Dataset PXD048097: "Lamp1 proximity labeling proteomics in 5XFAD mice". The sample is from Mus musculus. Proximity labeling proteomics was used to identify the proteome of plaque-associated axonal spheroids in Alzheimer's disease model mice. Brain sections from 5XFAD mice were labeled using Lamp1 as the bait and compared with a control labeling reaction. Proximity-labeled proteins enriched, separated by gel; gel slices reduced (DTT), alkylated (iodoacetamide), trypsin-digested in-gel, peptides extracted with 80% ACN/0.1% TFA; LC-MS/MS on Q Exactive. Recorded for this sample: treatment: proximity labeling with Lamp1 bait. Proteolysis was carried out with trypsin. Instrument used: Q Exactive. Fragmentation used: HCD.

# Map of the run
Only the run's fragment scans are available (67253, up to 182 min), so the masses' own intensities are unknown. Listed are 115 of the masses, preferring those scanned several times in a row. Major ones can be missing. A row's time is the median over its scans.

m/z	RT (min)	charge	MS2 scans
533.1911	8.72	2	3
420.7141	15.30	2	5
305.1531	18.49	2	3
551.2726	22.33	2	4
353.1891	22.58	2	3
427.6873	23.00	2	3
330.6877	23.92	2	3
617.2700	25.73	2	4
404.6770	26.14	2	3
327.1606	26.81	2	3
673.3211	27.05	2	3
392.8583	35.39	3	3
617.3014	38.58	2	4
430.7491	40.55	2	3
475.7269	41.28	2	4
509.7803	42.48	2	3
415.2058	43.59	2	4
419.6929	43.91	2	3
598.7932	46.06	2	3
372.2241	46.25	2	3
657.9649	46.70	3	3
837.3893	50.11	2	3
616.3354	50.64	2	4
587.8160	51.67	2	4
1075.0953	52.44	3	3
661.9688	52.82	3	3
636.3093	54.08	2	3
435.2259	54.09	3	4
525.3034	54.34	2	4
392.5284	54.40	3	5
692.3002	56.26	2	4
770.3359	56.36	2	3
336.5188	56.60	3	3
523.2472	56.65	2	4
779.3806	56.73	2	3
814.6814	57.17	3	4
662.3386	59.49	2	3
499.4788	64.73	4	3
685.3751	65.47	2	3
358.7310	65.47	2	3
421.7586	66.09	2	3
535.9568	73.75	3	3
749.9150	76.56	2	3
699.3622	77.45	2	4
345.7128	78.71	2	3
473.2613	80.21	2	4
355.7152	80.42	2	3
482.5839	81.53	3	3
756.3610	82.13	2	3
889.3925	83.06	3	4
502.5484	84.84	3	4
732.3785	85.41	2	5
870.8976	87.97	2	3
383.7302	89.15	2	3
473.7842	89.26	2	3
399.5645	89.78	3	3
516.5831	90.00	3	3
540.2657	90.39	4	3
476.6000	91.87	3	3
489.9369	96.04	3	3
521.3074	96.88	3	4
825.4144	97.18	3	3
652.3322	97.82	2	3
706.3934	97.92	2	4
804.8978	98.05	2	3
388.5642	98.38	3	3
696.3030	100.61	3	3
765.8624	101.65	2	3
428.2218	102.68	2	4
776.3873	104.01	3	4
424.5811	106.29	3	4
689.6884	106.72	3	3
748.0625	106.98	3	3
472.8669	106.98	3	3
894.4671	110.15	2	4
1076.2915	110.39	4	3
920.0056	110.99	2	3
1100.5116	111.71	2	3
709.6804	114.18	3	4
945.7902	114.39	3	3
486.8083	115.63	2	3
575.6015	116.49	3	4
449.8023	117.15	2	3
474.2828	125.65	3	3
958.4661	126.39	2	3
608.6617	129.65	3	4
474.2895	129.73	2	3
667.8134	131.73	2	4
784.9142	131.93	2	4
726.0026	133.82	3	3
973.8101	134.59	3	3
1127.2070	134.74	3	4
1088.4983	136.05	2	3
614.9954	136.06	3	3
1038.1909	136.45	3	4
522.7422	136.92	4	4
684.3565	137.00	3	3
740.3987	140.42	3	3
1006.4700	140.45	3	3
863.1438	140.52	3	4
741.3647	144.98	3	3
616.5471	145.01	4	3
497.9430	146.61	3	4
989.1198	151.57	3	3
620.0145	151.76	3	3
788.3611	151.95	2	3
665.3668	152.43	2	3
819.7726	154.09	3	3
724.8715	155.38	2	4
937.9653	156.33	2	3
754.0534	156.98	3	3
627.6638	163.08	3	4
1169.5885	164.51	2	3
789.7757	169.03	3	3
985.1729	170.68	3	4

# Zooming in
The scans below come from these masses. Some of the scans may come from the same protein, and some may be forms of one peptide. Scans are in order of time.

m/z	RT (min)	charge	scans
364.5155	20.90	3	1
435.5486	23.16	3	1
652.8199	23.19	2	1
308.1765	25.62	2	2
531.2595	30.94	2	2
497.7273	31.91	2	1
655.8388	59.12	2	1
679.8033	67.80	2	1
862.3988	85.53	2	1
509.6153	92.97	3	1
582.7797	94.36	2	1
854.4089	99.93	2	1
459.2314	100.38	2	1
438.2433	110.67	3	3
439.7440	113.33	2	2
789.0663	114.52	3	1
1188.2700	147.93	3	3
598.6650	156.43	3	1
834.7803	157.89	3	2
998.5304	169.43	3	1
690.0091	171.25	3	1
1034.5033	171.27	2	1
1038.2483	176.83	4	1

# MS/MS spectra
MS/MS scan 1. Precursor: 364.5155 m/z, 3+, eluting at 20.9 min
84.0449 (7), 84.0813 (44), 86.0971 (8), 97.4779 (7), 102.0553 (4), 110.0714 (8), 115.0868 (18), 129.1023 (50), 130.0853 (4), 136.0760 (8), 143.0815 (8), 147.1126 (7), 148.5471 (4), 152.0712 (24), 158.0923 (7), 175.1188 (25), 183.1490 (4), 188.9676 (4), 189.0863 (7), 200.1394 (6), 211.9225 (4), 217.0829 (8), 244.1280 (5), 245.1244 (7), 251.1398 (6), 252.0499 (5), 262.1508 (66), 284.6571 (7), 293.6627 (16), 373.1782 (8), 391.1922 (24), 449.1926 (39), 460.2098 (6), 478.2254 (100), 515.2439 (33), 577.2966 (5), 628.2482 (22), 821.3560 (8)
Candidates, best first:
1. AAKDEVSESR, probability 99%
Marked peaks: 84.0449 (E-H2O immonium), 84.0813 (K-NH3 immonium), 102.0553 (E immonium), 115.0868 (a2), 143.0815 (b2), 158.0923 (y1-NH3), 175.1188 (y1), 189.0863 (internal SE-CO), 200.1394 (internal AK), 217.0829 (internal SE), 244.1280 (internal KD), 245.1244 (y2-NH3), 262.1508 (y2), 373.1782 (y3-H2O), 391.1922 (y3), 460.2098 (y4-H2O), 478.2254 (y4), 515.2439 (b5), 577.2966 (y5), 821.3560 (y7)

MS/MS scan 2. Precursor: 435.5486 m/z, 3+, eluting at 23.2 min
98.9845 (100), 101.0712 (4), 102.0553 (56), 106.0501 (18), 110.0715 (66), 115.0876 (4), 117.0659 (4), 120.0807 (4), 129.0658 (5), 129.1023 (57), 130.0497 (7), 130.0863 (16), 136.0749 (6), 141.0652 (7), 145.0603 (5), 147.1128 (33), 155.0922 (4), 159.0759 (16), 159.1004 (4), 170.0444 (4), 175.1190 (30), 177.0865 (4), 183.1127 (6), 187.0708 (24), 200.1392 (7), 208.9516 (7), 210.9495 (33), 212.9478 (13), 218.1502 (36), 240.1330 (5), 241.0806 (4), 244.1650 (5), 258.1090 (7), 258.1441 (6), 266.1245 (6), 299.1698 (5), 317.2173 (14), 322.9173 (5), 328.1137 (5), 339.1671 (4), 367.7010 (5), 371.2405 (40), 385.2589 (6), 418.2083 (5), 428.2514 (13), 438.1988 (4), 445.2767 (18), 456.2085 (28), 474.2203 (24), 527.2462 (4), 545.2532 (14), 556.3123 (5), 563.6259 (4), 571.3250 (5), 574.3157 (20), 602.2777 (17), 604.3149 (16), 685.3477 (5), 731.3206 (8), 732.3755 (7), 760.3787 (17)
Candidates, best first:
1. KEESAGEEQVAK, probability 99%
Marked peaks: 101.0712 (Q immonium), 102.0553 (E immonium), 129.1023 (y1-H2O), 130.0863 (y1-NH3), 147.1128 (y1), 200.1392 (y2-H2O), 218.1502 (y2), 240.1330 (b2-H2O), 258.1090 (internal AGE), 258.1441 (b2), 299.1698 (internal QVA), 317.2173 (y3), 428.2514 (y4-NH3), 445.2767 (y4), 456.2085 (b4-H2O), 474.2203 (b4), 527.2462 (b5-H2O), 545.2532 (b5), 556.3123 (y5-H2O), 574.3157 (y5), 602.2777 (b6), 685.3477 (y6-H2O), 731.3206 (b7), 760.3787 (y7)

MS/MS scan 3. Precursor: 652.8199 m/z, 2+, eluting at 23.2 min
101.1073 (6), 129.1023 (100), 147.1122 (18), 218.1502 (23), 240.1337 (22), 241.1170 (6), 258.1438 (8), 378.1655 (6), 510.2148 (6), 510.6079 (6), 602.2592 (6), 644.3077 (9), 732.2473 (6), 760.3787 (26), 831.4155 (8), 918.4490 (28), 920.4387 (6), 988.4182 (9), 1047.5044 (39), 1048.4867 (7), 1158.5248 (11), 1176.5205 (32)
Same neutral mass as scan 2, in a different charge state and at about the same time. Recurring here: that scan's b2, y1, y2 and y7.
Candidates, best first:
1. KEESAGEEQVAK, probability 99%
Marked peaks: 101.1073 (a1), 129.1023 (y1-H2O), 147.1122 (y1), 218.1502 (y2), 240.1337 (b2-H2O), 241.1170 (b2-NH3), 258.1438 (b2), 644.3077 (prec-NH3²⁺), 760.3787 (y7), 831.4155 (y8), 918.4490 (y9), 988.4182 (b9), 1047.5044 (y10), 1158.5248 (b11), 1176.5205 (y11)

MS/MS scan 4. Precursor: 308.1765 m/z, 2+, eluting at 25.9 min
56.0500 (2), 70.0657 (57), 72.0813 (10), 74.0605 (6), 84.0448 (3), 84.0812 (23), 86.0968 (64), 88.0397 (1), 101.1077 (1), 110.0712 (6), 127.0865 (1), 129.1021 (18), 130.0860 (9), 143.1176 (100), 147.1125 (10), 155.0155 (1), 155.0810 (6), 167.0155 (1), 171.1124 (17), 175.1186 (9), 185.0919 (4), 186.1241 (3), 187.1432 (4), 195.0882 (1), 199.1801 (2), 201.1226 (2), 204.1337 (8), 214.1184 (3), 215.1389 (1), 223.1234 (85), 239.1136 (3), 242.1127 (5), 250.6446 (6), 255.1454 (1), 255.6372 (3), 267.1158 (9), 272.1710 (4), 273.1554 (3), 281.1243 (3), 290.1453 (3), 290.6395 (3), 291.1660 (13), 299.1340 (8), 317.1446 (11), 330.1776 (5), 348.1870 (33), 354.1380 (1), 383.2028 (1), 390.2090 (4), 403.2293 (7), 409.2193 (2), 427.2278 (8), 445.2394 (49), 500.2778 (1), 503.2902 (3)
Candidates, best first:
1. GLPGSGK, probability 99%
Marked peaks: 70.0657 (P immonium), 84.0812 (K-NH3 immonium), 86.0968 (L/I immonium), 101.1077 (K immonium), 127.0865 (internal PG-CO), 129.1021 (y1-H2O), 130.0860 (y1-NH3), 143.1176 (a2), 147.1125 (y1), 155.0810 (internal PG), 171.1124 (b2), 186.1241 (y2-H2O), 204.1337 (y2), 214.1184 (y5-H2O²⁺), 223.1234 (y5²⁺), 242.1127 (internal PGS), 273.1554 (y3-H2O), 291.1660 (y3), 299.1340 (internal PGSG), 330.1776 (y4-H2O), 348.1870 (y4), 427.2278 (y5-H2O), 445.2394 (y5)

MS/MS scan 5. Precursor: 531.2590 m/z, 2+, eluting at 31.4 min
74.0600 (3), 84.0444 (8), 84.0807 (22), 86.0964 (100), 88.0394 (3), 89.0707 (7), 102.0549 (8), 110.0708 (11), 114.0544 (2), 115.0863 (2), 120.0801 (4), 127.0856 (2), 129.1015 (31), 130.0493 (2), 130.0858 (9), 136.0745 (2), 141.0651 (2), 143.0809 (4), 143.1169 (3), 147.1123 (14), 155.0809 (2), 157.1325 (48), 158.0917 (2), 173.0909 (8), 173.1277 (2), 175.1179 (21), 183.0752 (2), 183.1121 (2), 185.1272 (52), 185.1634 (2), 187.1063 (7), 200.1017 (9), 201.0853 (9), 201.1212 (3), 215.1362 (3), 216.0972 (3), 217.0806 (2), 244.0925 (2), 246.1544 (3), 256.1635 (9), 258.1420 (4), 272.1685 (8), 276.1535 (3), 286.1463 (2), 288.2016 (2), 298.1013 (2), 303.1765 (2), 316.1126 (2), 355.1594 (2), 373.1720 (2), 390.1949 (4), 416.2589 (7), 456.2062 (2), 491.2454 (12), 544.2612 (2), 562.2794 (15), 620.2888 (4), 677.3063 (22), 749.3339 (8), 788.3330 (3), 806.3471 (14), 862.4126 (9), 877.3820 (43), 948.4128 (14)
Candidates, best first:
1. LAAEDATNEK, probability 99%
Marked peaks: 74.0600 (T immonium), 84.0444 (E-H2O immonium), 84.0807 (K-NH3 immonium), 86.0964 (L/I immonium), 88.0394 (D immonium), 102.0549 (E immonium), 115.0863 (internal AA-CO), 129.1015 (y1-H2O), 130.0858 (y1-NH3), 143.0809 (internal AA), 147.1123 (y1), 155.0809 (internal AT-H2O), 157.1325 (a2), 173.0909 (internal AT), 183.0752 (internal AE-H2O), 185.1272 (b2), 201.0853 (internal AE), 216.0972 (internal TN), 244.0925 (internal NE), 256.1635 (b3), 258.1420 (y2-H2O), 276.1535 (y2), 298.1013 (internal AED-H2O), 316.1126 (internal AED), 373.1720 (y3-NH3), 390.1949 (y3), 491.2454 (y4), 562.2794 (y5), 677.3063 (y6), 788.3330 (y7-H2O), 806.3471 (y7), 877.3820 (y8), 948.4128 (y9)

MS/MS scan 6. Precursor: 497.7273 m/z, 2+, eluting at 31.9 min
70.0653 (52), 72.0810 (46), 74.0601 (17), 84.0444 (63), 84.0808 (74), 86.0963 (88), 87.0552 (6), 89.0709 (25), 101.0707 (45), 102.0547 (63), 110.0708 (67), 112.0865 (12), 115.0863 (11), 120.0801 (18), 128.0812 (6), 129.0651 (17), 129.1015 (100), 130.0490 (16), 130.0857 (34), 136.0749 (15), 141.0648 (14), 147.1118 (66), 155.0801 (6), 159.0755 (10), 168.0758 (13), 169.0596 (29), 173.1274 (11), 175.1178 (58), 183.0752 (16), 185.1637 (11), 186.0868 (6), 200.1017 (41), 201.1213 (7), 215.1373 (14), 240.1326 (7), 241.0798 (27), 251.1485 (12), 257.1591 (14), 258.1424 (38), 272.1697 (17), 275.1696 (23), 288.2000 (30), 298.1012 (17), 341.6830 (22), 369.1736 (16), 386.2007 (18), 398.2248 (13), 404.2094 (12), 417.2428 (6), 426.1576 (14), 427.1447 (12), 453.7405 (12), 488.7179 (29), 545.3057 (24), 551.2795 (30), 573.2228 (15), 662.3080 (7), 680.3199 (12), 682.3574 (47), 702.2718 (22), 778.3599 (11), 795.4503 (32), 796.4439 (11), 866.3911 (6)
Candidates, best first:
1. QGEEFEQK, probability 99%
Marked peaks: 84.0444 (E-H2O immonium), 84.0808 (K-NH3 immonium), 101.0707 (a1), 102.0547 (E immonium), 120.0801 (F immonium), 129.1015 (y1-H2O), 130.0857 (y1-NH3), 147.1118 (y1), 168.0758 (b2-H2O), 169.0596 (b2-NH3), 186.0868 (b2), 257.1591 (y2-H2O), 258.1424 (y2-NH3), 275.1696 (y2), 298.1012 (b3-NH3), 386.2007 (y3-H2O), 404.2094 (y3), 426.1576 (b4-H2O), 427.1447 (b4-NH3), 488.7179 (prec-H2O²⁺), 551.2795 (y4), 573.2228 (b5-H2O), 662.3080 (y5-H2O), 680.3199 (y5), 702.2718 (b6-H2O), 866.3911 (y7)

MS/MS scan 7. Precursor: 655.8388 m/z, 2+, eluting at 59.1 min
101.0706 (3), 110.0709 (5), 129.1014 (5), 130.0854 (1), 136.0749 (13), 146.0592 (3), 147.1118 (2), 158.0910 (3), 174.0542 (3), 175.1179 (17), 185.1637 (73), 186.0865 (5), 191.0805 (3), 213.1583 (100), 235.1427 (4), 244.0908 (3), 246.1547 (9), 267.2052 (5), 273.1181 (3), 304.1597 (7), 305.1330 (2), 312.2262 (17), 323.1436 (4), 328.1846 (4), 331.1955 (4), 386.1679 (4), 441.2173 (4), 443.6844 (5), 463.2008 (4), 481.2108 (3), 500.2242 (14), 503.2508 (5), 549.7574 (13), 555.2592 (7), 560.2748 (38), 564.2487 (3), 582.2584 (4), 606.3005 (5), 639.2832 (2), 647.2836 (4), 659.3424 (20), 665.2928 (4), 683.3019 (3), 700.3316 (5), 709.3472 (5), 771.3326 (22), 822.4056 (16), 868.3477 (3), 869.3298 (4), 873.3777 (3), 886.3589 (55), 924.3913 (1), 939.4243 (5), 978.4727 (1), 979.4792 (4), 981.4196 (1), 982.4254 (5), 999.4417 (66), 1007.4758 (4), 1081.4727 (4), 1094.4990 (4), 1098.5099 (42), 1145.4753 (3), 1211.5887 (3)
Candidates, best first:
1. VLVLDDTNHER, probability 99%
Marked peaks: 110.0709 (H immonium), 158.0910 (y1-NH3), 175.1179 (y1), 185.1637 (a2), 213.1583 (b2), 304.1597 (y2), 312.2262 (b3), 328.1846 (internal VLD), 386.1679 (y6²⁺), 441.2173 (y3), 443.6844 (y7²⁺), 500.2242 (y8²⁺), 549.7574 (y9²⁺), 555.2592 (y4), 606.3005 (y10²⁺), 639.2832 (y5-NH3), 771.3326 (y6), 868.3477 (y7-H2O), 869.3298 (y7-NH3), 886.3589 (y7), 999.4417 (y8), 1098.5099 (y9), 1211.5887 (y10)

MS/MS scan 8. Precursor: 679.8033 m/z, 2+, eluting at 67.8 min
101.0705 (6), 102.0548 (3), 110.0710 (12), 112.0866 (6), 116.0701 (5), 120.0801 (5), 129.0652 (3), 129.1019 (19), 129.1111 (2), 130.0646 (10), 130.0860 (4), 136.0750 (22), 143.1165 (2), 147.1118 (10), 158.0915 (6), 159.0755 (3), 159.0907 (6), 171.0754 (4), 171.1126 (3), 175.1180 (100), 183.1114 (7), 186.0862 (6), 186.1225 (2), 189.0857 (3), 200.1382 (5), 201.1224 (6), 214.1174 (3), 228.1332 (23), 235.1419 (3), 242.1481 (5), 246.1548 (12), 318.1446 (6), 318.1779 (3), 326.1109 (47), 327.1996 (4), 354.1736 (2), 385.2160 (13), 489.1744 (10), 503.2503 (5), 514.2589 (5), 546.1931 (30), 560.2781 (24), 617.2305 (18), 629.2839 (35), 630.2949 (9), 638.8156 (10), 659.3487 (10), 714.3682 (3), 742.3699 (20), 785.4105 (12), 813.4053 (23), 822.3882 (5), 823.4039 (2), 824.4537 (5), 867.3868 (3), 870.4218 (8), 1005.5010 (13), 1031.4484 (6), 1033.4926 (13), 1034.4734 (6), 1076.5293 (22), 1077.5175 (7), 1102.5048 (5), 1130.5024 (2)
Candidates, best first:
1. RLDEDLAGYC[+47.9847]R, probability 90%
Marked peaks: 101.0705 (internal AG-CO), 102.0548 (E immonium), 112.0866 (R-NH3 immonium), 129.0652 (internal AG), 129.1111 (a1), 136.0750 (Y immonium), 158.0915 (y1-NH3), 175.1180 (y1), 242.1481 (internal LAG), 326.1109 (y2), 385.2160 (b3), 489.1744 (y3), 514.2589 (b4), 546.1931 (y4), 617.2305 (y5), 629.2839 (b5), 742.3699 (b6), 785.4105 (a7), 813.4053 (b7), 870.4218 (b8), 1005.5010 (a9), 1033.4926 (b9)

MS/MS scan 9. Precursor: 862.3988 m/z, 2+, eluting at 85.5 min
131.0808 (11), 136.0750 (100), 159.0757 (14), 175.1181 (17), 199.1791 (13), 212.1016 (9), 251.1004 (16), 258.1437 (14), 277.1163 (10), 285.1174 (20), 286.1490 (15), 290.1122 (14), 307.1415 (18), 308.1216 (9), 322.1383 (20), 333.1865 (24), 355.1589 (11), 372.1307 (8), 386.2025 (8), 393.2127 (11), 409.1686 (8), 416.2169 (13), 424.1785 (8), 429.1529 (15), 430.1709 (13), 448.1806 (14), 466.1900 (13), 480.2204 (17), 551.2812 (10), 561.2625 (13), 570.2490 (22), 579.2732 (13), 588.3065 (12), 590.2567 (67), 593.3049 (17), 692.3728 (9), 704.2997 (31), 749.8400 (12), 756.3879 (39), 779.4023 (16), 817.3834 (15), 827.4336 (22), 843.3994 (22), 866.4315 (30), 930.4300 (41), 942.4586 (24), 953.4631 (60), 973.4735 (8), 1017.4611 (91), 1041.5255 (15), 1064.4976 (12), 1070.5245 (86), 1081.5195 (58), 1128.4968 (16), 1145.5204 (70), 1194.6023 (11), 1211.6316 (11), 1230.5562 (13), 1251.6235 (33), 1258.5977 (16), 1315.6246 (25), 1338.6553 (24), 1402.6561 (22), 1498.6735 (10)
Candidates, best first:
1. SAYSGLQSSSYLM[+15.9949]SAR, probability 99%
Marked peaks: 131.0808 (a2), 136.0750 (Y immonium), 159.0757 (b2), 175.1181 (y1), 251.1004 (internal YS), 258.1437 (internal SGL), 290.1122 (internal YSG-H2O), 308.1216 (internal YSG), 322.1383 (b3), 333.1865 (y3), 386.2025 (internal SGLQ), 409.1686 (b4), 448.1806 (b5-H2O), 466.1900 (b5), 480.2204 (y4), 551.2812 (a6), 561.2625 (b6-H2O), 579.2732 (b6), 593.3049 (y5), 692.3728 (y6-CH4SO), 779.4023 (y7-CH4SO), 843.3994 (y7), 866.4315 (y8-CH4SO), 930.4300 (y8), 953.4631 (y9-CH4SO), 1017.4611 (y9), 1081.5195 (y10-CH4SO), 1128.4968 (y10-NH3), 1145.5204 (y10), 1194.6023 (y11-CH4SO), 1251.6235 (y12-CH4SO), 1258.5977 (y11), 1315.6246 (y12), 1338.6553 (y13-CH4SO), 1402.6561 (y13)

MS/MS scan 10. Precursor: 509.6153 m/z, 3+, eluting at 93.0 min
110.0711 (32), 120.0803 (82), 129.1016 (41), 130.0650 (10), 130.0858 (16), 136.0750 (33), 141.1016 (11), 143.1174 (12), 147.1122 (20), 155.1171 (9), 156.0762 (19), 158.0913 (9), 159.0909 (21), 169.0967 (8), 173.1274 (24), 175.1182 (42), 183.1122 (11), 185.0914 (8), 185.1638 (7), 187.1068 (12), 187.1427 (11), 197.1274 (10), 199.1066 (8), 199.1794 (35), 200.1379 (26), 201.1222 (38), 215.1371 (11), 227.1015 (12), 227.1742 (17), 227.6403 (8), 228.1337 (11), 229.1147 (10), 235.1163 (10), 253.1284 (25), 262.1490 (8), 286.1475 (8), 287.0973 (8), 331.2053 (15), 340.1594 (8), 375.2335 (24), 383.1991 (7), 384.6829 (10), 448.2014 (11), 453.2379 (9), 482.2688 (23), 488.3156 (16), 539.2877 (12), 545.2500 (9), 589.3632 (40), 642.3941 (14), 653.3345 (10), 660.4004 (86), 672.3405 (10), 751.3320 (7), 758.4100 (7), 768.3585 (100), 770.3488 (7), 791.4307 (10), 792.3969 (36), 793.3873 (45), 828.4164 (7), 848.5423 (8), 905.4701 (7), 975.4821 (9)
Candidates, best first:
1. REPVGNDVATILSR, probability 99%
Marked peaks: 158.0913 (y1-NH3), 175.1182 (y1), 262.1490 (y2), 286.1475 (b2), 287.0973 (internal GND), 375.2335 (y3), 383.1991 (b3), 384.6829 (b7²⁺), 482.2688 (b4), 488.3156 (y4), 539.2877 (b5), 589.3632 (y5), 642.3941 (y6-H2O), 653.3345 (b6), 660.4004 (y6), 751.3320 (b7-NH3), 768.3585 (b7)

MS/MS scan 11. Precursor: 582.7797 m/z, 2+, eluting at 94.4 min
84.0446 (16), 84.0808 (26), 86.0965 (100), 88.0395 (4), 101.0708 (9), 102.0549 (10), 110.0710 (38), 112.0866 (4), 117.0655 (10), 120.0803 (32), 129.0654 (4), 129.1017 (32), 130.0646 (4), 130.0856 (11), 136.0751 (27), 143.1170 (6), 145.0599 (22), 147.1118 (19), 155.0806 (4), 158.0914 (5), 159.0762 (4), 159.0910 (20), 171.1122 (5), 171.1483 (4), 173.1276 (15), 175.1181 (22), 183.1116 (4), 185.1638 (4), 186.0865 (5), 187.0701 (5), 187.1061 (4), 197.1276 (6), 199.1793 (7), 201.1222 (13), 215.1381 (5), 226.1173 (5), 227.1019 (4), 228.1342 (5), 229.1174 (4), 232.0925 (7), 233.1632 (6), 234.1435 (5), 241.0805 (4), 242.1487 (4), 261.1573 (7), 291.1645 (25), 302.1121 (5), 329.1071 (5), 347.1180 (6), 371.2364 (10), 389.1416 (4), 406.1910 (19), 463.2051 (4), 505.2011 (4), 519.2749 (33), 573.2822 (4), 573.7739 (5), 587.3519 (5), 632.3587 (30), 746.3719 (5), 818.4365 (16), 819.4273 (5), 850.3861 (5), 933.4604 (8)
Candidates, best first:
1. SGSDWILN[+0.9840]GSK, probability 99%
Marked peaks: 84.0808 (K-NH3 immonium), 86.0965 (L/I immonium), 88.0395 (D immonium), 117.0655 (a2), 129.1017 (y1-H2O), 130.0856 (y1-NH3), 145.0599 (b2), 147.1118 (y1), 159.0910 (W immonium), 201.1222 (internal LN[+0.9840]-CO), 229.1174 (internal LN[+0.9840]), 232.0925 (b3), 234.1435 (y2), 291.1645 (y3), 302.1121 (internal DW), 329.1071 (b4-H2O), 347.1180 (b4), 389.1416 (internal SDW), 406.1910 (y4), 519.2749 (y5), 573.7739 (prec-H2O²⁺), 632.3587 (y6), 818.4365 (y7), 933.4604 (y8)

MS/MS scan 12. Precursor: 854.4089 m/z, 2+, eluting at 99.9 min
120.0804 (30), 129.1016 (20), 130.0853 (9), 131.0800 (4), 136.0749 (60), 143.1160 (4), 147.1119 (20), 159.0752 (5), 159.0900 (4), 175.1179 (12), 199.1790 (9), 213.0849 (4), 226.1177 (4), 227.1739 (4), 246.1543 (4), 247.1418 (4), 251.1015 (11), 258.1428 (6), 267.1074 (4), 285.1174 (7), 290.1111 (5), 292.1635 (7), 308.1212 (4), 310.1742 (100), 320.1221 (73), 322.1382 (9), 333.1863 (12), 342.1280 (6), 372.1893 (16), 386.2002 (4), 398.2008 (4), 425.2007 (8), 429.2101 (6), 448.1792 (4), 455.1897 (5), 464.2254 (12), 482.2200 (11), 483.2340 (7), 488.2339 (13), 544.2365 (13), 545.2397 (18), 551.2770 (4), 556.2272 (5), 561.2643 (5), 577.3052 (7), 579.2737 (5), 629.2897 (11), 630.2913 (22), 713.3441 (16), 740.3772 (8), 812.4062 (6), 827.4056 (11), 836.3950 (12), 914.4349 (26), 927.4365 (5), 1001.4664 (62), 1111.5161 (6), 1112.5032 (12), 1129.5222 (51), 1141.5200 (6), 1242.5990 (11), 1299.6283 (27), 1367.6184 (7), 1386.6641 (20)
Relative to scan 9, this peptide measures about 15.98 Da lighter. Recurring here: scan 9's b2, b3, b6, y1 and y3. Moved by the same mass: that scan's y7 to 827.4056, y8 to 914.4349, y9 to 1001.4664, y10 to 1129.5222, y11 to 1242.5990.
Candidates, best first:
1. SAYSGLQSSSYLMSAR, probability 90%
Marked peaks: 131.0800 (a2), 136.0749 (Y immonium), 159.0752 (b2), 175.1179 (y1), 246.1543 (y2), 251.1015 (internal YS), 258.1428 (internal SGL), 290.1111 (internal YSG-H2O), 308.1212 (internal YSG), 322.1382 (b3), 333.1863 (y3), 386.2002 (internal SGLQ), 448.1792 (b5-H2O), 464.2254 (y4), 551.2770 (a6), 561.2643 (b6-H2O), 577.3052 (y5), 579.2737 (b6), 740.3772 (y6), 827.4056 (y7), 914.4349 (y8), 1001.4664 (y9), 1111.5161 (y10-H2O), 1112.5032 (y10-NH3), 1129.5222 (y10), 1242.5990 (y11), 1299.6283 (y12), 1386.6641 (y13)

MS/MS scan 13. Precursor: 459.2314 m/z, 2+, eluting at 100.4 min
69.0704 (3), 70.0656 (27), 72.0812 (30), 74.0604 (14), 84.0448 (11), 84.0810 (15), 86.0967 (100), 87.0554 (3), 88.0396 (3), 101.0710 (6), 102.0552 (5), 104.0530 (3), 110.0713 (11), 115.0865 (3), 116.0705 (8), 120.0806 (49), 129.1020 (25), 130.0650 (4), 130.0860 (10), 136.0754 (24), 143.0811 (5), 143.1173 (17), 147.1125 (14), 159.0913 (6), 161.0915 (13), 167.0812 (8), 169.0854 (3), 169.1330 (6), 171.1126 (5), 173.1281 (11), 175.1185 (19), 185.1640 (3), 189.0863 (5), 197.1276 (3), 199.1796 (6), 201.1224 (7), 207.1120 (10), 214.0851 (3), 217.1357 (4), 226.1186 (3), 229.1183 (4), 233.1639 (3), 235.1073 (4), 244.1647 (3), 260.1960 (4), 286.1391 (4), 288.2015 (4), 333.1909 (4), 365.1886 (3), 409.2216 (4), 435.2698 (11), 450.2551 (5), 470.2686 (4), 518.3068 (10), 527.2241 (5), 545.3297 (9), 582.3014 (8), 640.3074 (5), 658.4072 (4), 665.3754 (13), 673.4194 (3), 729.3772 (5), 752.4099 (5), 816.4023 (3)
Candidates, best first:
1. TSFM[+15.9949]FLR, probability 95%
Marked peaks: 74.0604 (a1), 86.0967 (L/I immonium), 104.0530 (M immonium), 120.0806 (F immonium), 161.0915 (a2), 175.1185 (y1), 189.0863 (b2), 288.2015 (y2), 333.1909 (y5-CH4SO²⁺), 365.1886 (y5²⁺), 435.2698 (y3), 518.3068 (y4-CH4SO), 582.3014 (y4), 665.3754 (y5-CH4SO), 729.3772 (y5), 752.4099 (y6-CH4SO), 816.4023 (y6)

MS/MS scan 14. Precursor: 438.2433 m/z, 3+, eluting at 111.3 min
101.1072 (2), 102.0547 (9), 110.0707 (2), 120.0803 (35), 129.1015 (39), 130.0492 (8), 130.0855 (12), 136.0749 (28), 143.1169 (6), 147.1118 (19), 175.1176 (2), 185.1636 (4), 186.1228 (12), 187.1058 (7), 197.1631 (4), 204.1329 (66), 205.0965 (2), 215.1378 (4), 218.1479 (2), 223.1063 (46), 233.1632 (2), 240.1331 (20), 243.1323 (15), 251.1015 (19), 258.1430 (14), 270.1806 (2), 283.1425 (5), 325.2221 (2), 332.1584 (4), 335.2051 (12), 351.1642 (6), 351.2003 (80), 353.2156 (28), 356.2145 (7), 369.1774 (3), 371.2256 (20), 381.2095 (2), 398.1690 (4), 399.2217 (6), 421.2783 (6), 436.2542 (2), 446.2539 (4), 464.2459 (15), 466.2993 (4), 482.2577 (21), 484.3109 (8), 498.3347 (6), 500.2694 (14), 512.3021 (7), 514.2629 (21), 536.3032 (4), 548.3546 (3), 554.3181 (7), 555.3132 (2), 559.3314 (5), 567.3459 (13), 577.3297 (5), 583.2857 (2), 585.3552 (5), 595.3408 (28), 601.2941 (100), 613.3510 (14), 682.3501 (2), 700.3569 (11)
Candidates, best first:
1. EKLELVSYFGK, probability 99%
Marked peaks: 101.1072 (K immonium), 102.0547 (a1), 120.0803 (F immonium), 129.1015 (y1-H2O), 130.0855 (y1-NH3), 136.0749 (Y immonium), 147.1118 (y1), 186.1228 (y2-H2O), 187.1058 (y2-NH3), 204.1329 (y2), 205.0965 (internal FG), 215.1378 (internal LE-CO), 223.1063 (internal SY-CO), 240.1331 (b2-H2O), 243.1323 (internal LE), 251.1015 (internal SY), 258.1430 (b2), 351.2003 (y3), 353.2156 (b3-H2O), 356.2145 (internal LEL), 371.2256 (b3), 398.1690 (internal SYF), 482.2577 (b4-H2O), 484.3109 (internal KLEL), 500.2694 (b4), 514.2629 (y4), 583.2857 (y5-H2O), 585.3552 (a5), 595.3408 (b5-H2O), 601.2941 (y5), 613.3510 (b5), 682.3501 (y6-H2O), 700.3569 (y6)

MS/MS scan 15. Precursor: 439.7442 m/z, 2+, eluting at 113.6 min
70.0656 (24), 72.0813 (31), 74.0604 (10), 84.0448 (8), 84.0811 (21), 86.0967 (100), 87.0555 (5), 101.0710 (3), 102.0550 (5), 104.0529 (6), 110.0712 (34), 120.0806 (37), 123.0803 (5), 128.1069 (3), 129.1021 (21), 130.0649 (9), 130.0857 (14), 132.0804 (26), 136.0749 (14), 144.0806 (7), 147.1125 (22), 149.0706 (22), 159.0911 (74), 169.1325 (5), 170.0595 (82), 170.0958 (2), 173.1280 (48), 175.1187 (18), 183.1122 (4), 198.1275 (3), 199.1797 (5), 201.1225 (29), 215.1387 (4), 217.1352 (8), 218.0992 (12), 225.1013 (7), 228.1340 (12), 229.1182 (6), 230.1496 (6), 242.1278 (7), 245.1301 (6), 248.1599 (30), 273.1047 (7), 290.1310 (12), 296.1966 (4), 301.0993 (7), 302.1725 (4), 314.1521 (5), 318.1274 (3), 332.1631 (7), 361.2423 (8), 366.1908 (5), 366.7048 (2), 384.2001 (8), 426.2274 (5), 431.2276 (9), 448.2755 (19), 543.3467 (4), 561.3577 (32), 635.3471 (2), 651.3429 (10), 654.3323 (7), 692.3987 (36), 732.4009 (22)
Candidates, best first:
1. WMLSLTK, probability 99%
Marked peaks: 74.0604 (T immonium), 84.0811 (K-NH3 immonium), 86.0967 (L/I immonium), 104.0529 (M immonium), 129.1021 (y1-H2O), 130.0857 (y1-NH3), 147.1125 (y1), 159.0911 (W immonium), 230.1496 (y2-H2O), 248.1599 (y2), 290.1310 (a2), 302.1725 (internal SLT), 314.1521 (internal MLS-H2O), 318.1274 (b2), 332.1631 (internal MLS), 361.2423 (y3), 431.2276 (prec-NH3²⁺), 448.2755 (y4), 543.3467 (y5-H2O), 561.3577 (y5), 692.3987 (y6)

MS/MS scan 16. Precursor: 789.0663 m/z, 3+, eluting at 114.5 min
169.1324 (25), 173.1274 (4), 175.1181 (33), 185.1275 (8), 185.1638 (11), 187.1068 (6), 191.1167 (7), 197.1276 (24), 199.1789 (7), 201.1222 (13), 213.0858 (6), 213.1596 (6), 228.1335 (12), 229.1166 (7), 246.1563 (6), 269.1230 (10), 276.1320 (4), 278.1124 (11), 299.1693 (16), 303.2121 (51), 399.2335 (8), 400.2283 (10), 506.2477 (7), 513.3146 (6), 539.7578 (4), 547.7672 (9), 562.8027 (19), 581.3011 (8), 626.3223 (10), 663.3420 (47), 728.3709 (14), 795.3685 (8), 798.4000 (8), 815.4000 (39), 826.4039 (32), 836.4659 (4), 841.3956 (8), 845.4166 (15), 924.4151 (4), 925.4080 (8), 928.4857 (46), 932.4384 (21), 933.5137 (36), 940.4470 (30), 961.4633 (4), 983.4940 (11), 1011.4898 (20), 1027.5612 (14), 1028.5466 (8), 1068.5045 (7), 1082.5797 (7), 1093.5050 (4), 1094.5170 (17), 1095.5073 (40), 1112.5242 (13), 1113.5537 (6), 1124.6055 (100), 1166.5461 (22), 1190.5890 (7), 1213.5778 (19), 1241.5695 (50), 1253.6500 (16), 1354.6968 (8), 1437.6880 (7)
Candidates, best first:
1. RLETYYNATEPVISFYDKR, probability 99%
Marked peaks: 169.1324 (internal PV-CO), 173.1274 (internal IS-CO), 175.1181 (y1), 185.1638 (internal VI-CO), 191.1167 (b3-H2O²⁺), 197.1276 (internal PV), 201.1222 (internal IS), 213.1596 (internal VI), 278.1124 (internal YN), 303.2121 (y2), 399.2335 (b3), 400.2283 (y3-H2O), 506.2477 (b8²⁺), 547.7672 (b9-H2O²⁺), 562.8027 (y9²⁺), 581.3011 (y4), 663.3420 (b5), 728.3709 (y5), 815.4000 (y6), 826.4039 (b6), 928.4857 (y7), 940.4470 (b7), 983.4940 (a8), 1011.4898 (b8), 1027.5612 (y8), 1094.5170 (b9-H2O), 1095.5073 (b9-NH3), 1112.5242 (b9), 1124.6055 (y9), 1213.5778 (a10), 1241.5695 (b10), 1253.6500 (y10), 1354.6968 (y11), 1437.6880 (b12)

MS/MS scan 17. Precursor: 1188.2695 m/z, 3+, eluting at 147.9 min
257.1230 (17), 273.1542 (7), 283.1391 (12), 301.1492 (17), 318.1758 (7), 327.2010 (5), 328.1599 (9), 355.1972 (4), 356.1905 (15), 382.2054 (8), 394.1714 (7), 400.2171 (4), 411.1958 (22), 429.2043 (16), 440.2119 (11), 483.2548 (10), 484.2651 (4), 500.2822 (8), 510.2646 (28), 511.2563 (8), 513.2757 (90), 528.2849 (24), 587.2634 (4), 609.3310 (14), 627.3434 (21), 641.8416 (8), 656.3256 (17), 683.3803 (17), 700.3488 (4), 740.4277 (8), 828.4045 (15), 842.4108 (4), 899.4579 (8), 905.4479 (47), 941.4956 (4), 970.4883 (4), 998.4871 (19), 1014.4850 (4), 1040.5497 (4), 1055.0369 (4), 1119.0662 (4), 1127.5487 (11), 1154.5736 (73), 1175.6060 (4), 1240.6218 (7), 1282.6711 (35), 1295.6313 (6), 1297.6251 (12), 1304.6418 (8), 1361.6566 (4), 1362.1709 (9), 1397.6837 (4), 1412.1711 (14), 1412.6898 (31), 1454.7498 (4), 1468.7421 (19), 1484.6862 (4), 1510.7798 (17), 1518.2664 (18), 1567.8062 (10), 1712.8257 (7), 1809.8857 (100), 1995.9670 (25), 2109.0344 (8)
Candidates, best first:
1. TAGAQVVLTDQELQLWPSDLDKPSASEGLPPGSR, probability 99%
Marked peaks: 257.1230 (internal GAQ), 273.1542 (a4), 283.1391 (b4-H2O), 301.1492 (b4), 327.2010 (internal QVV), 328.1599 (internal AGAQ), 356.1905 (internal GAQV), 411.1958 (b5-H2O), 429.2043 (b5), 500.2822 (a6), 510.2646 (b6-H2O), 511.2563 (b6-NH3), 513.2757 (y5), 528.2849 (b6), 609.3310 (b7-H2O), 627.3434 (b7), 641.8416 (y13²⁺), 656.3256 (internal PSDLDK), 683.3803 (y7), 740.4277 (b8), 899.4579 (y9), 905.4479 (y18²⁺), 970.4883 (y10), 998.4871 (y19²⁺), 1055.0369 (y20²⁺), 1119.0662 (y21²⁺), 1154.5736 (y12), 1175.6060 (y22²⁺), 1282.6711 (y13), 1295.6313 (y24-NH3²⁺), 1361.6566 (y25²⁺), 1397.6837 (y14), 1412.1711 (y26²⁺), 1454.7498 (b14), 1468.7421 (y27²⁺), 1510.7798 (y15), 1518.2664 (y28²⁺), 1567.8062 (b15), 1712.8257 (y17), 1809.8857 (y18), 1995.9670 (y19), 2109.0344 (y20)

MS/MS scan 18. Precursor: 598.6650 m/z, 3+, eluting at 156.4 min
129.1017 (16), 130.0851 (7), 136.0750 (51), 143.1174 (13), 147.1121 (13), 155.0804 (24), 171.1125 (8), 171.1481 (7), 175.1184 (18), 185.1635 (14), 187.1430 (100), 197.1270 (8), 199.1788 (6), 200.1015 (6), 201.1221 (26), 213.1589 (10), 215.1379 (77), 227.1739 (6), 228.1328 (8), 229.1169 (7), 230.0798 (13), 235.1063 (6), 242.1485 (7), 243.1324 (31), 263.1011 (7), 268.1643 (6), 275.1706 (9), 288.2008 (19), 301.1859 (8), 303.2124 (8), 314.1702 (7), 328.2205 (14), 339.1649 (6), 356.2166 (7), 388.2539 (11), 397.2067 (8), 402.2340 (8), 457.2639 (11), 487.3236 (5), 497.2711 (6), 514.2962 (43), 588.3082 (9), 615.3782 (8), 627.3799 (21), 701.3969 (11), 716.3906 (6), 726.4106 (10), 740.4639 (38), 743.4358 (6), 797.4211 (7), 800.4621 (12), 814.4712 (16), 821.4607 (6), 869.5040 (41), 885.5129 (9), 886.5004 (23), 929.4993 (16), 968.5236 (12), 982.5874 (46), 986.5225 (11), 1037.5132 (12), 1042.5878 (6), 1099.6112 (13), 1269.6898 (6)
Candidates, best first:
1. TLLVDGFYAAQQVLQK, probability 99%
Marked peaks: 129.1017 (y1-H2O), 130.0851 (y1-NH3), 136.0750 (Y immonium), 147.1121 (y1), 187.1430 (a2), 197.1270 (b2-H2O), 215.1379 (b2), 275.1706 (y2), 328.2205 (b3), 388.2539 (y3), 487.3236 (y4), 615.3782 (y5), 726.4106 (y6-NH3), 743.4358 (y6), 814.4712 (y7), 885.5129 (y8)
Probably co-isolated: TLLELIPELR, 2+, precursor 598.87. Ions: 175.1184 (y1), 288.2008 (y2), 457.2639 (b4), 514.2962 (y4), 627.3799 (y5), 740.4639 (y6), 869.5040 (y7), 982.5874 (y8)

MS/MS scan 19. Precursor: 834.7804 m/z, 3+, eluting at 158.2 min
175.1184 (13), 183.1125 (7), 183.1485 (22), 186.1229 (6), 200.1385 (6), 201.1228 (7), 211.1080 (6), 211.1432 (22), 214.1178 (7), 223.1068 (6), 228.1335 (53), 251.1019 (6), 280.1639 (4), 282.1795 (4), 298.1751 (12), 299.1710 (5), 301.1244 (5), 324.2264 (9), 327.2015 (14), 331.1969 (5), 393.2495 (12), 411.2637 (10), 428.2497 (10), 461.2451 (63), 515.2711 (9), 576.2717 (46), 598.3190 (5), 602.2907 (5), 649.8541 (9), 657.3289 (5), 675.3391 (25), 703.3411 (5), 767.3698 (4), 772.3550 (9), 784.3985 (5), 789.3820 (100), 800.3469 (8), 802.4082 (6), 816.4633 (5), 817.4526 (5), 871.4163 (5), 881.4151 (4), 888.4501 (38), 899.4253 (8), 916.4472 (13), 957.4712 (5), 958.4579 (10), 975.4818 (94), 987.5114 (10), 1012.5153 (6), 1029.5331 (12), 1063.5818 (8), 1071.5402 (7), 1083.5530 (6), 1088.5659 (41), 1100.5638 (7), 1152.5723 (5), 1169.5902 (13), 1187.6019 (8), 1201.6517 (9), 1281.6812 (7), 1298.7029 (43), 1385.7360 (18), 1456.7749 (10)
Candidates, best first:
1. ELGFTHVSLSSEVMPM[+15.9949]VRIVPR via the M+2 peak, probability 20%
2. ELGFTHVSLSSEVM[+15.9949]PMVRIVPR via the M+2 peak, probability 15%
The peaks do not settle the modification site.
Marked peaks under the best match: 175.1184 (y1), 186.1229 (y3²⁺), 784.3985 (b7), 871.4163 (b8), 881.4151 (b16²⁺), 1071.5402 (b10)

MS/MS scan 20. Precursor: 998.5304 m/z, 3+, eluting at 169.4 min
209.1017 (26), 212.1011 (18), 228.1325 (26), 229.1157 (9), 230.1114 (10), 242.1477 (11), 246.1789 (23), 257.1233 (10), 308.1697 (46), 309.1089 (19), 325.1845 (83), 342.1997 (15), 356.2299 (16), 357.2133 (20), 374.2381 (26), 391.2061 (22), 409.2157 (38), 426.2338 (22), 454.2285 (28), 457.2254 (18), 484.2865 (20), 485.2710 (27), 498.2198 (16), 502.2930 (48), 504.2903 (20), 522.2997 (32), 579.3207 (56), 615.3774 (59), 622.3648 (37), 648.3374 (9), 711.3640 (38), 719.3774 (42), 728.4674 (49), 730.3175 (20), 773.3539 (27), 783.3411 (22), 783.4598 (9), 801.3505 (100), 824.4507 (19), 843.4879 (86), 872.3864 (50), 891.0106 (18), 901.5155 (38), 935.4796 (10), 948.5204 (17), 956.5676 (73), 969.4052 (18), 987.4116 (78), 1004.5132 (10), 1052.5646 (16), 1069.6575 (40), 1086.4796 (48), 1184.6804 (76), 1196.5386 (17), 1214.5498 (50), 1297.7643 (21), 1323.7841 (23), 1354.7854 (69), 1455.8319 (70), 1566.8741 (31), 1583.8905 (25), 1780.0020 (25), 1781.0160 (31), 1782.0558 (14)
Candidates, best first:
1. AHVTLGC[+47.9847]AADVQPVQTGLDLLDILQQVK, probability 90%
Marked peaks: 209.1017 (b2), 212.1011 (internal QT-H2O), 228.1325 (internal VQ), 229.1157 (internal LD), 230.1114 (internal QT), 242.1477 (internal LQ), 246.1789 (y2), 257.1233 (internal QQ), 308.1697 (b3), 325.1845 (internal VQP), 342.1997 (internal LDL), 356.2299 (y3-H2O), 357.2133 (y3-NH3), 374.2381 (y3), 391.2061 (b4-H2O), 409.2157 (b4), 426.2338 (internal PVQT), 457.2254 (internal DLLD), 484.2865 (y4-H2O), 485.2710 (y4-NH3), 502.2930 (y4), 504.2903 (b5-H2O), 522.2997 (b5), 579.3207 (b6), 615.3774 (y5), 728.4674 (y6), 730.3175 (b7), 773.3539 (a8), 783.3411 (b8-H2O), 801.3505 (b8), 843.4879 (y7), 872.3864 (b9), 956.5676 (y8), 969.4052 (b10-H2O), 987.4116 (b10), 1069.6575 (y9), 1086.4796 (b11), 1184.6804 (y10), 1196.5386 (b12-H2O), 1214.5498 (b12), 1297.7643 (y11), 1354.7854 (y12), 1455.8319 (y13), 1566.8741 (y14-NH3), 1583.8905 (y14), 1780.0020 (y16), 1781.0160 (y16 M+1)

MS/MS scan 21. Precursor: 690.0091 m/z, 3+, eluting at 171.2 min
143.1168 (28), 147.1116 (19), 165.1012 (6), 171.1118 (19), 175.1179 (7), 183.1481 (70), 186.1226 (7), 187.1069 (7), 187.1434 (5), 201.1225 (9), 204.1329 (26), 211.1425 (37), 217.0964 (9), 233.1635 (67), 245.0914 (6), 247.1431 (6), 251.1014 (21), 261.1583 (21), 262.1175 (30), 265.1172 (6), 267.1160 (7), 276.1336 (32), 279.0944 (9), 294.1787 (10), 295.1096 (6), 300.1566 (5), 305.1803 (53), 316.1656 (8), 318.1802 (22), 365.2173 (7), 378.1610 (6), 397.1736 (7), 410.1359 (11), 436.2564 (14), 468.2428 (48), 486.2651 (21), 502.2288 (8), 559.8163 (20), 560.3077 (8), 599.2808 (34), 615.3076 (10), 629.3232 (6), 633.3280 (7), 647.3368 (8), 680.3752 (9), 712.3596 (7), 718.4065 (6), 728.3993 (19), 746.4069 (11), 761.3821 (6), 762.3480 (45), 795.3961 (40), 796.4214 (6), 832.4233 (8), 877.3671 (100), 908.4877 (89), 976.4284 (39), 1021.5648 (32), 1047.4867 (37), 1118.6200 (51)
Candidates, best first:
1. FIGLESVFQAVDYMYTGK, probability 99%
Marked peaks: 143.1168 (internal IG-CO), 147.1116 (y1), 171.1118 (internal IG), 186.1226 (y2-H2O), 187.1069 (y2-NH3), 204.1329 (y2), 233.1635 (a2), 247.1431 (internal VF), 251.1014 (internal DY-CO), 261.1583 (b2), 265.1172 (internal YT), 267.1160 (internal YM-CO), 276.1336 (internal FQ), 279.0944 (internal DY), 295.1096 (internal YM), 300.1566 (internal GLE), 305.1803 (y3), 318.1802 (b3), 378.1610 (internal VDY), 410.1359 (internal DYM), 468.2428 (y4), 560.3077 (b5), 599.2808 (y5), 629.3232 (b6-H2O), 647.3368 (b6), 718.4065 (a7), 728.3993 (b7-H2O), 746.4069 (b7), 762.3480 (y6), 877.3671 (y7), 976.4284 (y8), 1047.4867 (y9)

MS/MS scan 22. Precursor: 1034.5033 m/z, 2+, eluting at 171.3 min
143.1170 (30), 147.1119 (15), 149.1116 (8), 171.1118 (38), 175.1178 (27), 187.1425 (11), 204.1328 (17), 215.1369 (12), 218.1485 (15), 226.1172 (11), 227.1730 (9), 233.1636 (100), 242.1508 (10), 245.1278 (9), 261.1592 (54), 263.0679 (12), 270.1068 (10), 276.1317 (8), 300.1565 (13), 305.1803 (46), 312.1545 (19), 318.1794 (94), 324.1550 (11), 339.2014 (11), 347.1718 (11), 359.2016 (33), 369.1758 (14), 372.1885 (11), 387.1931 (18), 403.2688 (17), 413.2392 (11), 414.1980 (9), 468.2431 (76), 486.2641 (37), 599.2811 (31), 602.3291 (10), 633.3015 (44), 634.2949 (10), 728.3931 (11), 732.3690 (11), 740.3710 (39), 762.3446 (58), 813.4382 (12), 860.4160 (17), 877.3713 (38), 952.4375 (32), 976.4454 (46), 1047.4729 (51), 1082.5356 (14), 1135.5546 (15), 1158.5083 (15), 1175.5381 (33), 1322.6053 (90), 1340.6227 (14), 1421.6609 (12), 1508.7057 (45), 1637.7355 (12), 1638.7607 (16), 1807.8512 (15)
Same neutral mass as scan 21, at another charge and at about the same time. The peaks in common include that scan's y2, y3, y4, y5, y6, y7, y8 and y9.
Candidates, best first:
1. FIGLESVFQAVDYMYTGK, probability 90%
Marked peaks: 143.1170 (internal IG-CO), 147.1119 (y1), 171.1118 (internal IG), 204.1328 (y2), 233.1636 (a2), 261.1592 (b2), 276.1317 (internal FQ), 300.1565 (internal GLE), 305.1803 (y3), 318.1794 (b3), 347.1718 (internal FQA), 413.2392 (internal IGLE), 414.1980 (internal QAVD), 468.2431 (y4), 599.2811 (y5), 728.3931 (b7-H2O), 762.3446 (y6), 877.3713 (y7), 976.4454 (y8), 1047.4729 (y9), 1158.5083 (y10-NH3), 1175.5381 (y10), 1322.6053 (y11), 1421.6609 (y12), 1508.7057 (y13), 1637.7355 (y14), 1807.8512 (y16)

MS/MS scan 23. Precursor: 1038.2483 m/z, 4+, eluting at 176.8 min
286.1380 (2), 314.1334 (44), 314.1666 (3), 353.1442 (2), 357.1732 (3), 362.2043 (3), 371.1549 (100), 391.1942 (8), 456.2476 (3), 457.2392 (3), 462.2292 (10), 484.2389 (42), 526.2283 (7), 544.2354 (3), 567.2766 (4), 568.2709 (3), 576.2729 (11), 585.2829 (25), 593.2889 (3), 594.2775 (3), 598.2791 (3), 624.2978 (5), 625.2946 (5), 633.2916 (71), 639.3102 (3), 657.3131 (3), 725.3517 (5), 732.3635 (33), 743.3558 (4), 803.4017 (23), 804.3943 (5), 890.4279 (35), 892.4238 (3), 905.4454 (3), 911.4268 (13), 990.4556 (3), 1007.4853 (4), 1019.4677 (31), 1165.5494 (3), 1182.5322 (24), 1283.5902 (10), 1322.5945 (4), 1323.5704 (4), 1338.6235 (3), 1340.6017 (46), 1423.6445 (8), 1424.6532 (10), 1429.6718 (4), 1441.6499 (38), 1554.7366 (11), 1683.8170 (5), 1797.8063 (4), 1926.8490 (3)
Candidates, best first: no reliable match

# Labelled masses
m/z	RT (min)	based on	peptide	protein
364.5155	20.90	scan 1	AAKDEVSESR	Nefl
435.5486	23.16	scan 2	KEESAGEEQVAK	Nefl
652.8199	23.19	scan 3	KEESAGEEQVAK	Nefl
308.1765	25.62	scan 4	GLPGSGK	Cnp (or a close relative)
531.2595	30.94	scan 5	LAAEDATNEK	Nefl
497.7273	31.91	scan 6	QGEEFEQK	Ak1
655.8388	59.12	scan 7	VLVLDDTNHER	Cnp
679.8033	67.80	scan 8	RLDEDLAGYC[+47.9847]R	Cnp
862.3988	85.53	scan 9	SAYSGLQSSSYLM[+15.9949]SAR	Nefl
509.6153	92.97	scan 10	REPVGNDVATILSR	Wasf3
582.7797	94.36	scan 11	SGSDWILN[+0.9840]GSK	Acadl
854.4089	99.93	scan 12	SAYSGLQSSSYLMSAR	Nefl
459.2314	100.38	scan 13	TSFM[+15.9949]FLR	Pdk1
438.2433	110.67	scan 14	EKLELVSYFGK	Cnp
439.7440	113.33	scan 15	WMLSLTK	Cnp
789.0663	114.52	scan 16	RLETYYNATEPVISFYDKR	Ak1
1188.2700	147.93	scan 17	TAGAQVVLTDQELQLWPSDLDKPSASEGLPPGSR	Cnp
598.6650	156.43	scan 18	TLLVDGFYAAQQVLQK	Tmlhe
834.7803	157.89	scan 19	ELGFTHVSLSSEVMPM[+15.9949]VRIVPR via the M+2 peak (only a guess)	Oplah, if the peptide is right
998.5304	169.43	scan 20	AHVTLGC[+47.9847]AADVQPVQTGLDLLDILQQVK	Cnp
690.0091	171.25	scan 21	FIGLESVFQAVDYMYTGK	Ptgr3
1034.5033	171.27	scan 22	FIGLESVFQAVDYMYTGK	Ptgr3
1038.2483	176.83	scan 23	unlabelled	-

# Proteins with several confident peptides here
- Scans 1, 2, 3, 5, 9 and 12: 4 peptides of Neurofilament light polypeptide (Nefl, P08551). These scans cover residues 148-157, 301-310, 423-438 and 529-540 of its 543 residues.
- Scans 4, 7, 8, 14, 15, 17 and 20: 7 peptides of 2',3'-cyclic-nucleotide 3'-phosphodiesterase (Cnp, P16330). These scans cover residues 57-63, 102-112, 117-127, 233-243, 294-355 and 379-385 of its 420 residues. 1 of the peptides could also come from a close relative.
- Scans 6 and 16: 2 peptides of Adenylate kinase isoenzyme 1 (Ak1, Q9R0Y5). These scans cover residues 101-108 and 149-167 of its 194 residues.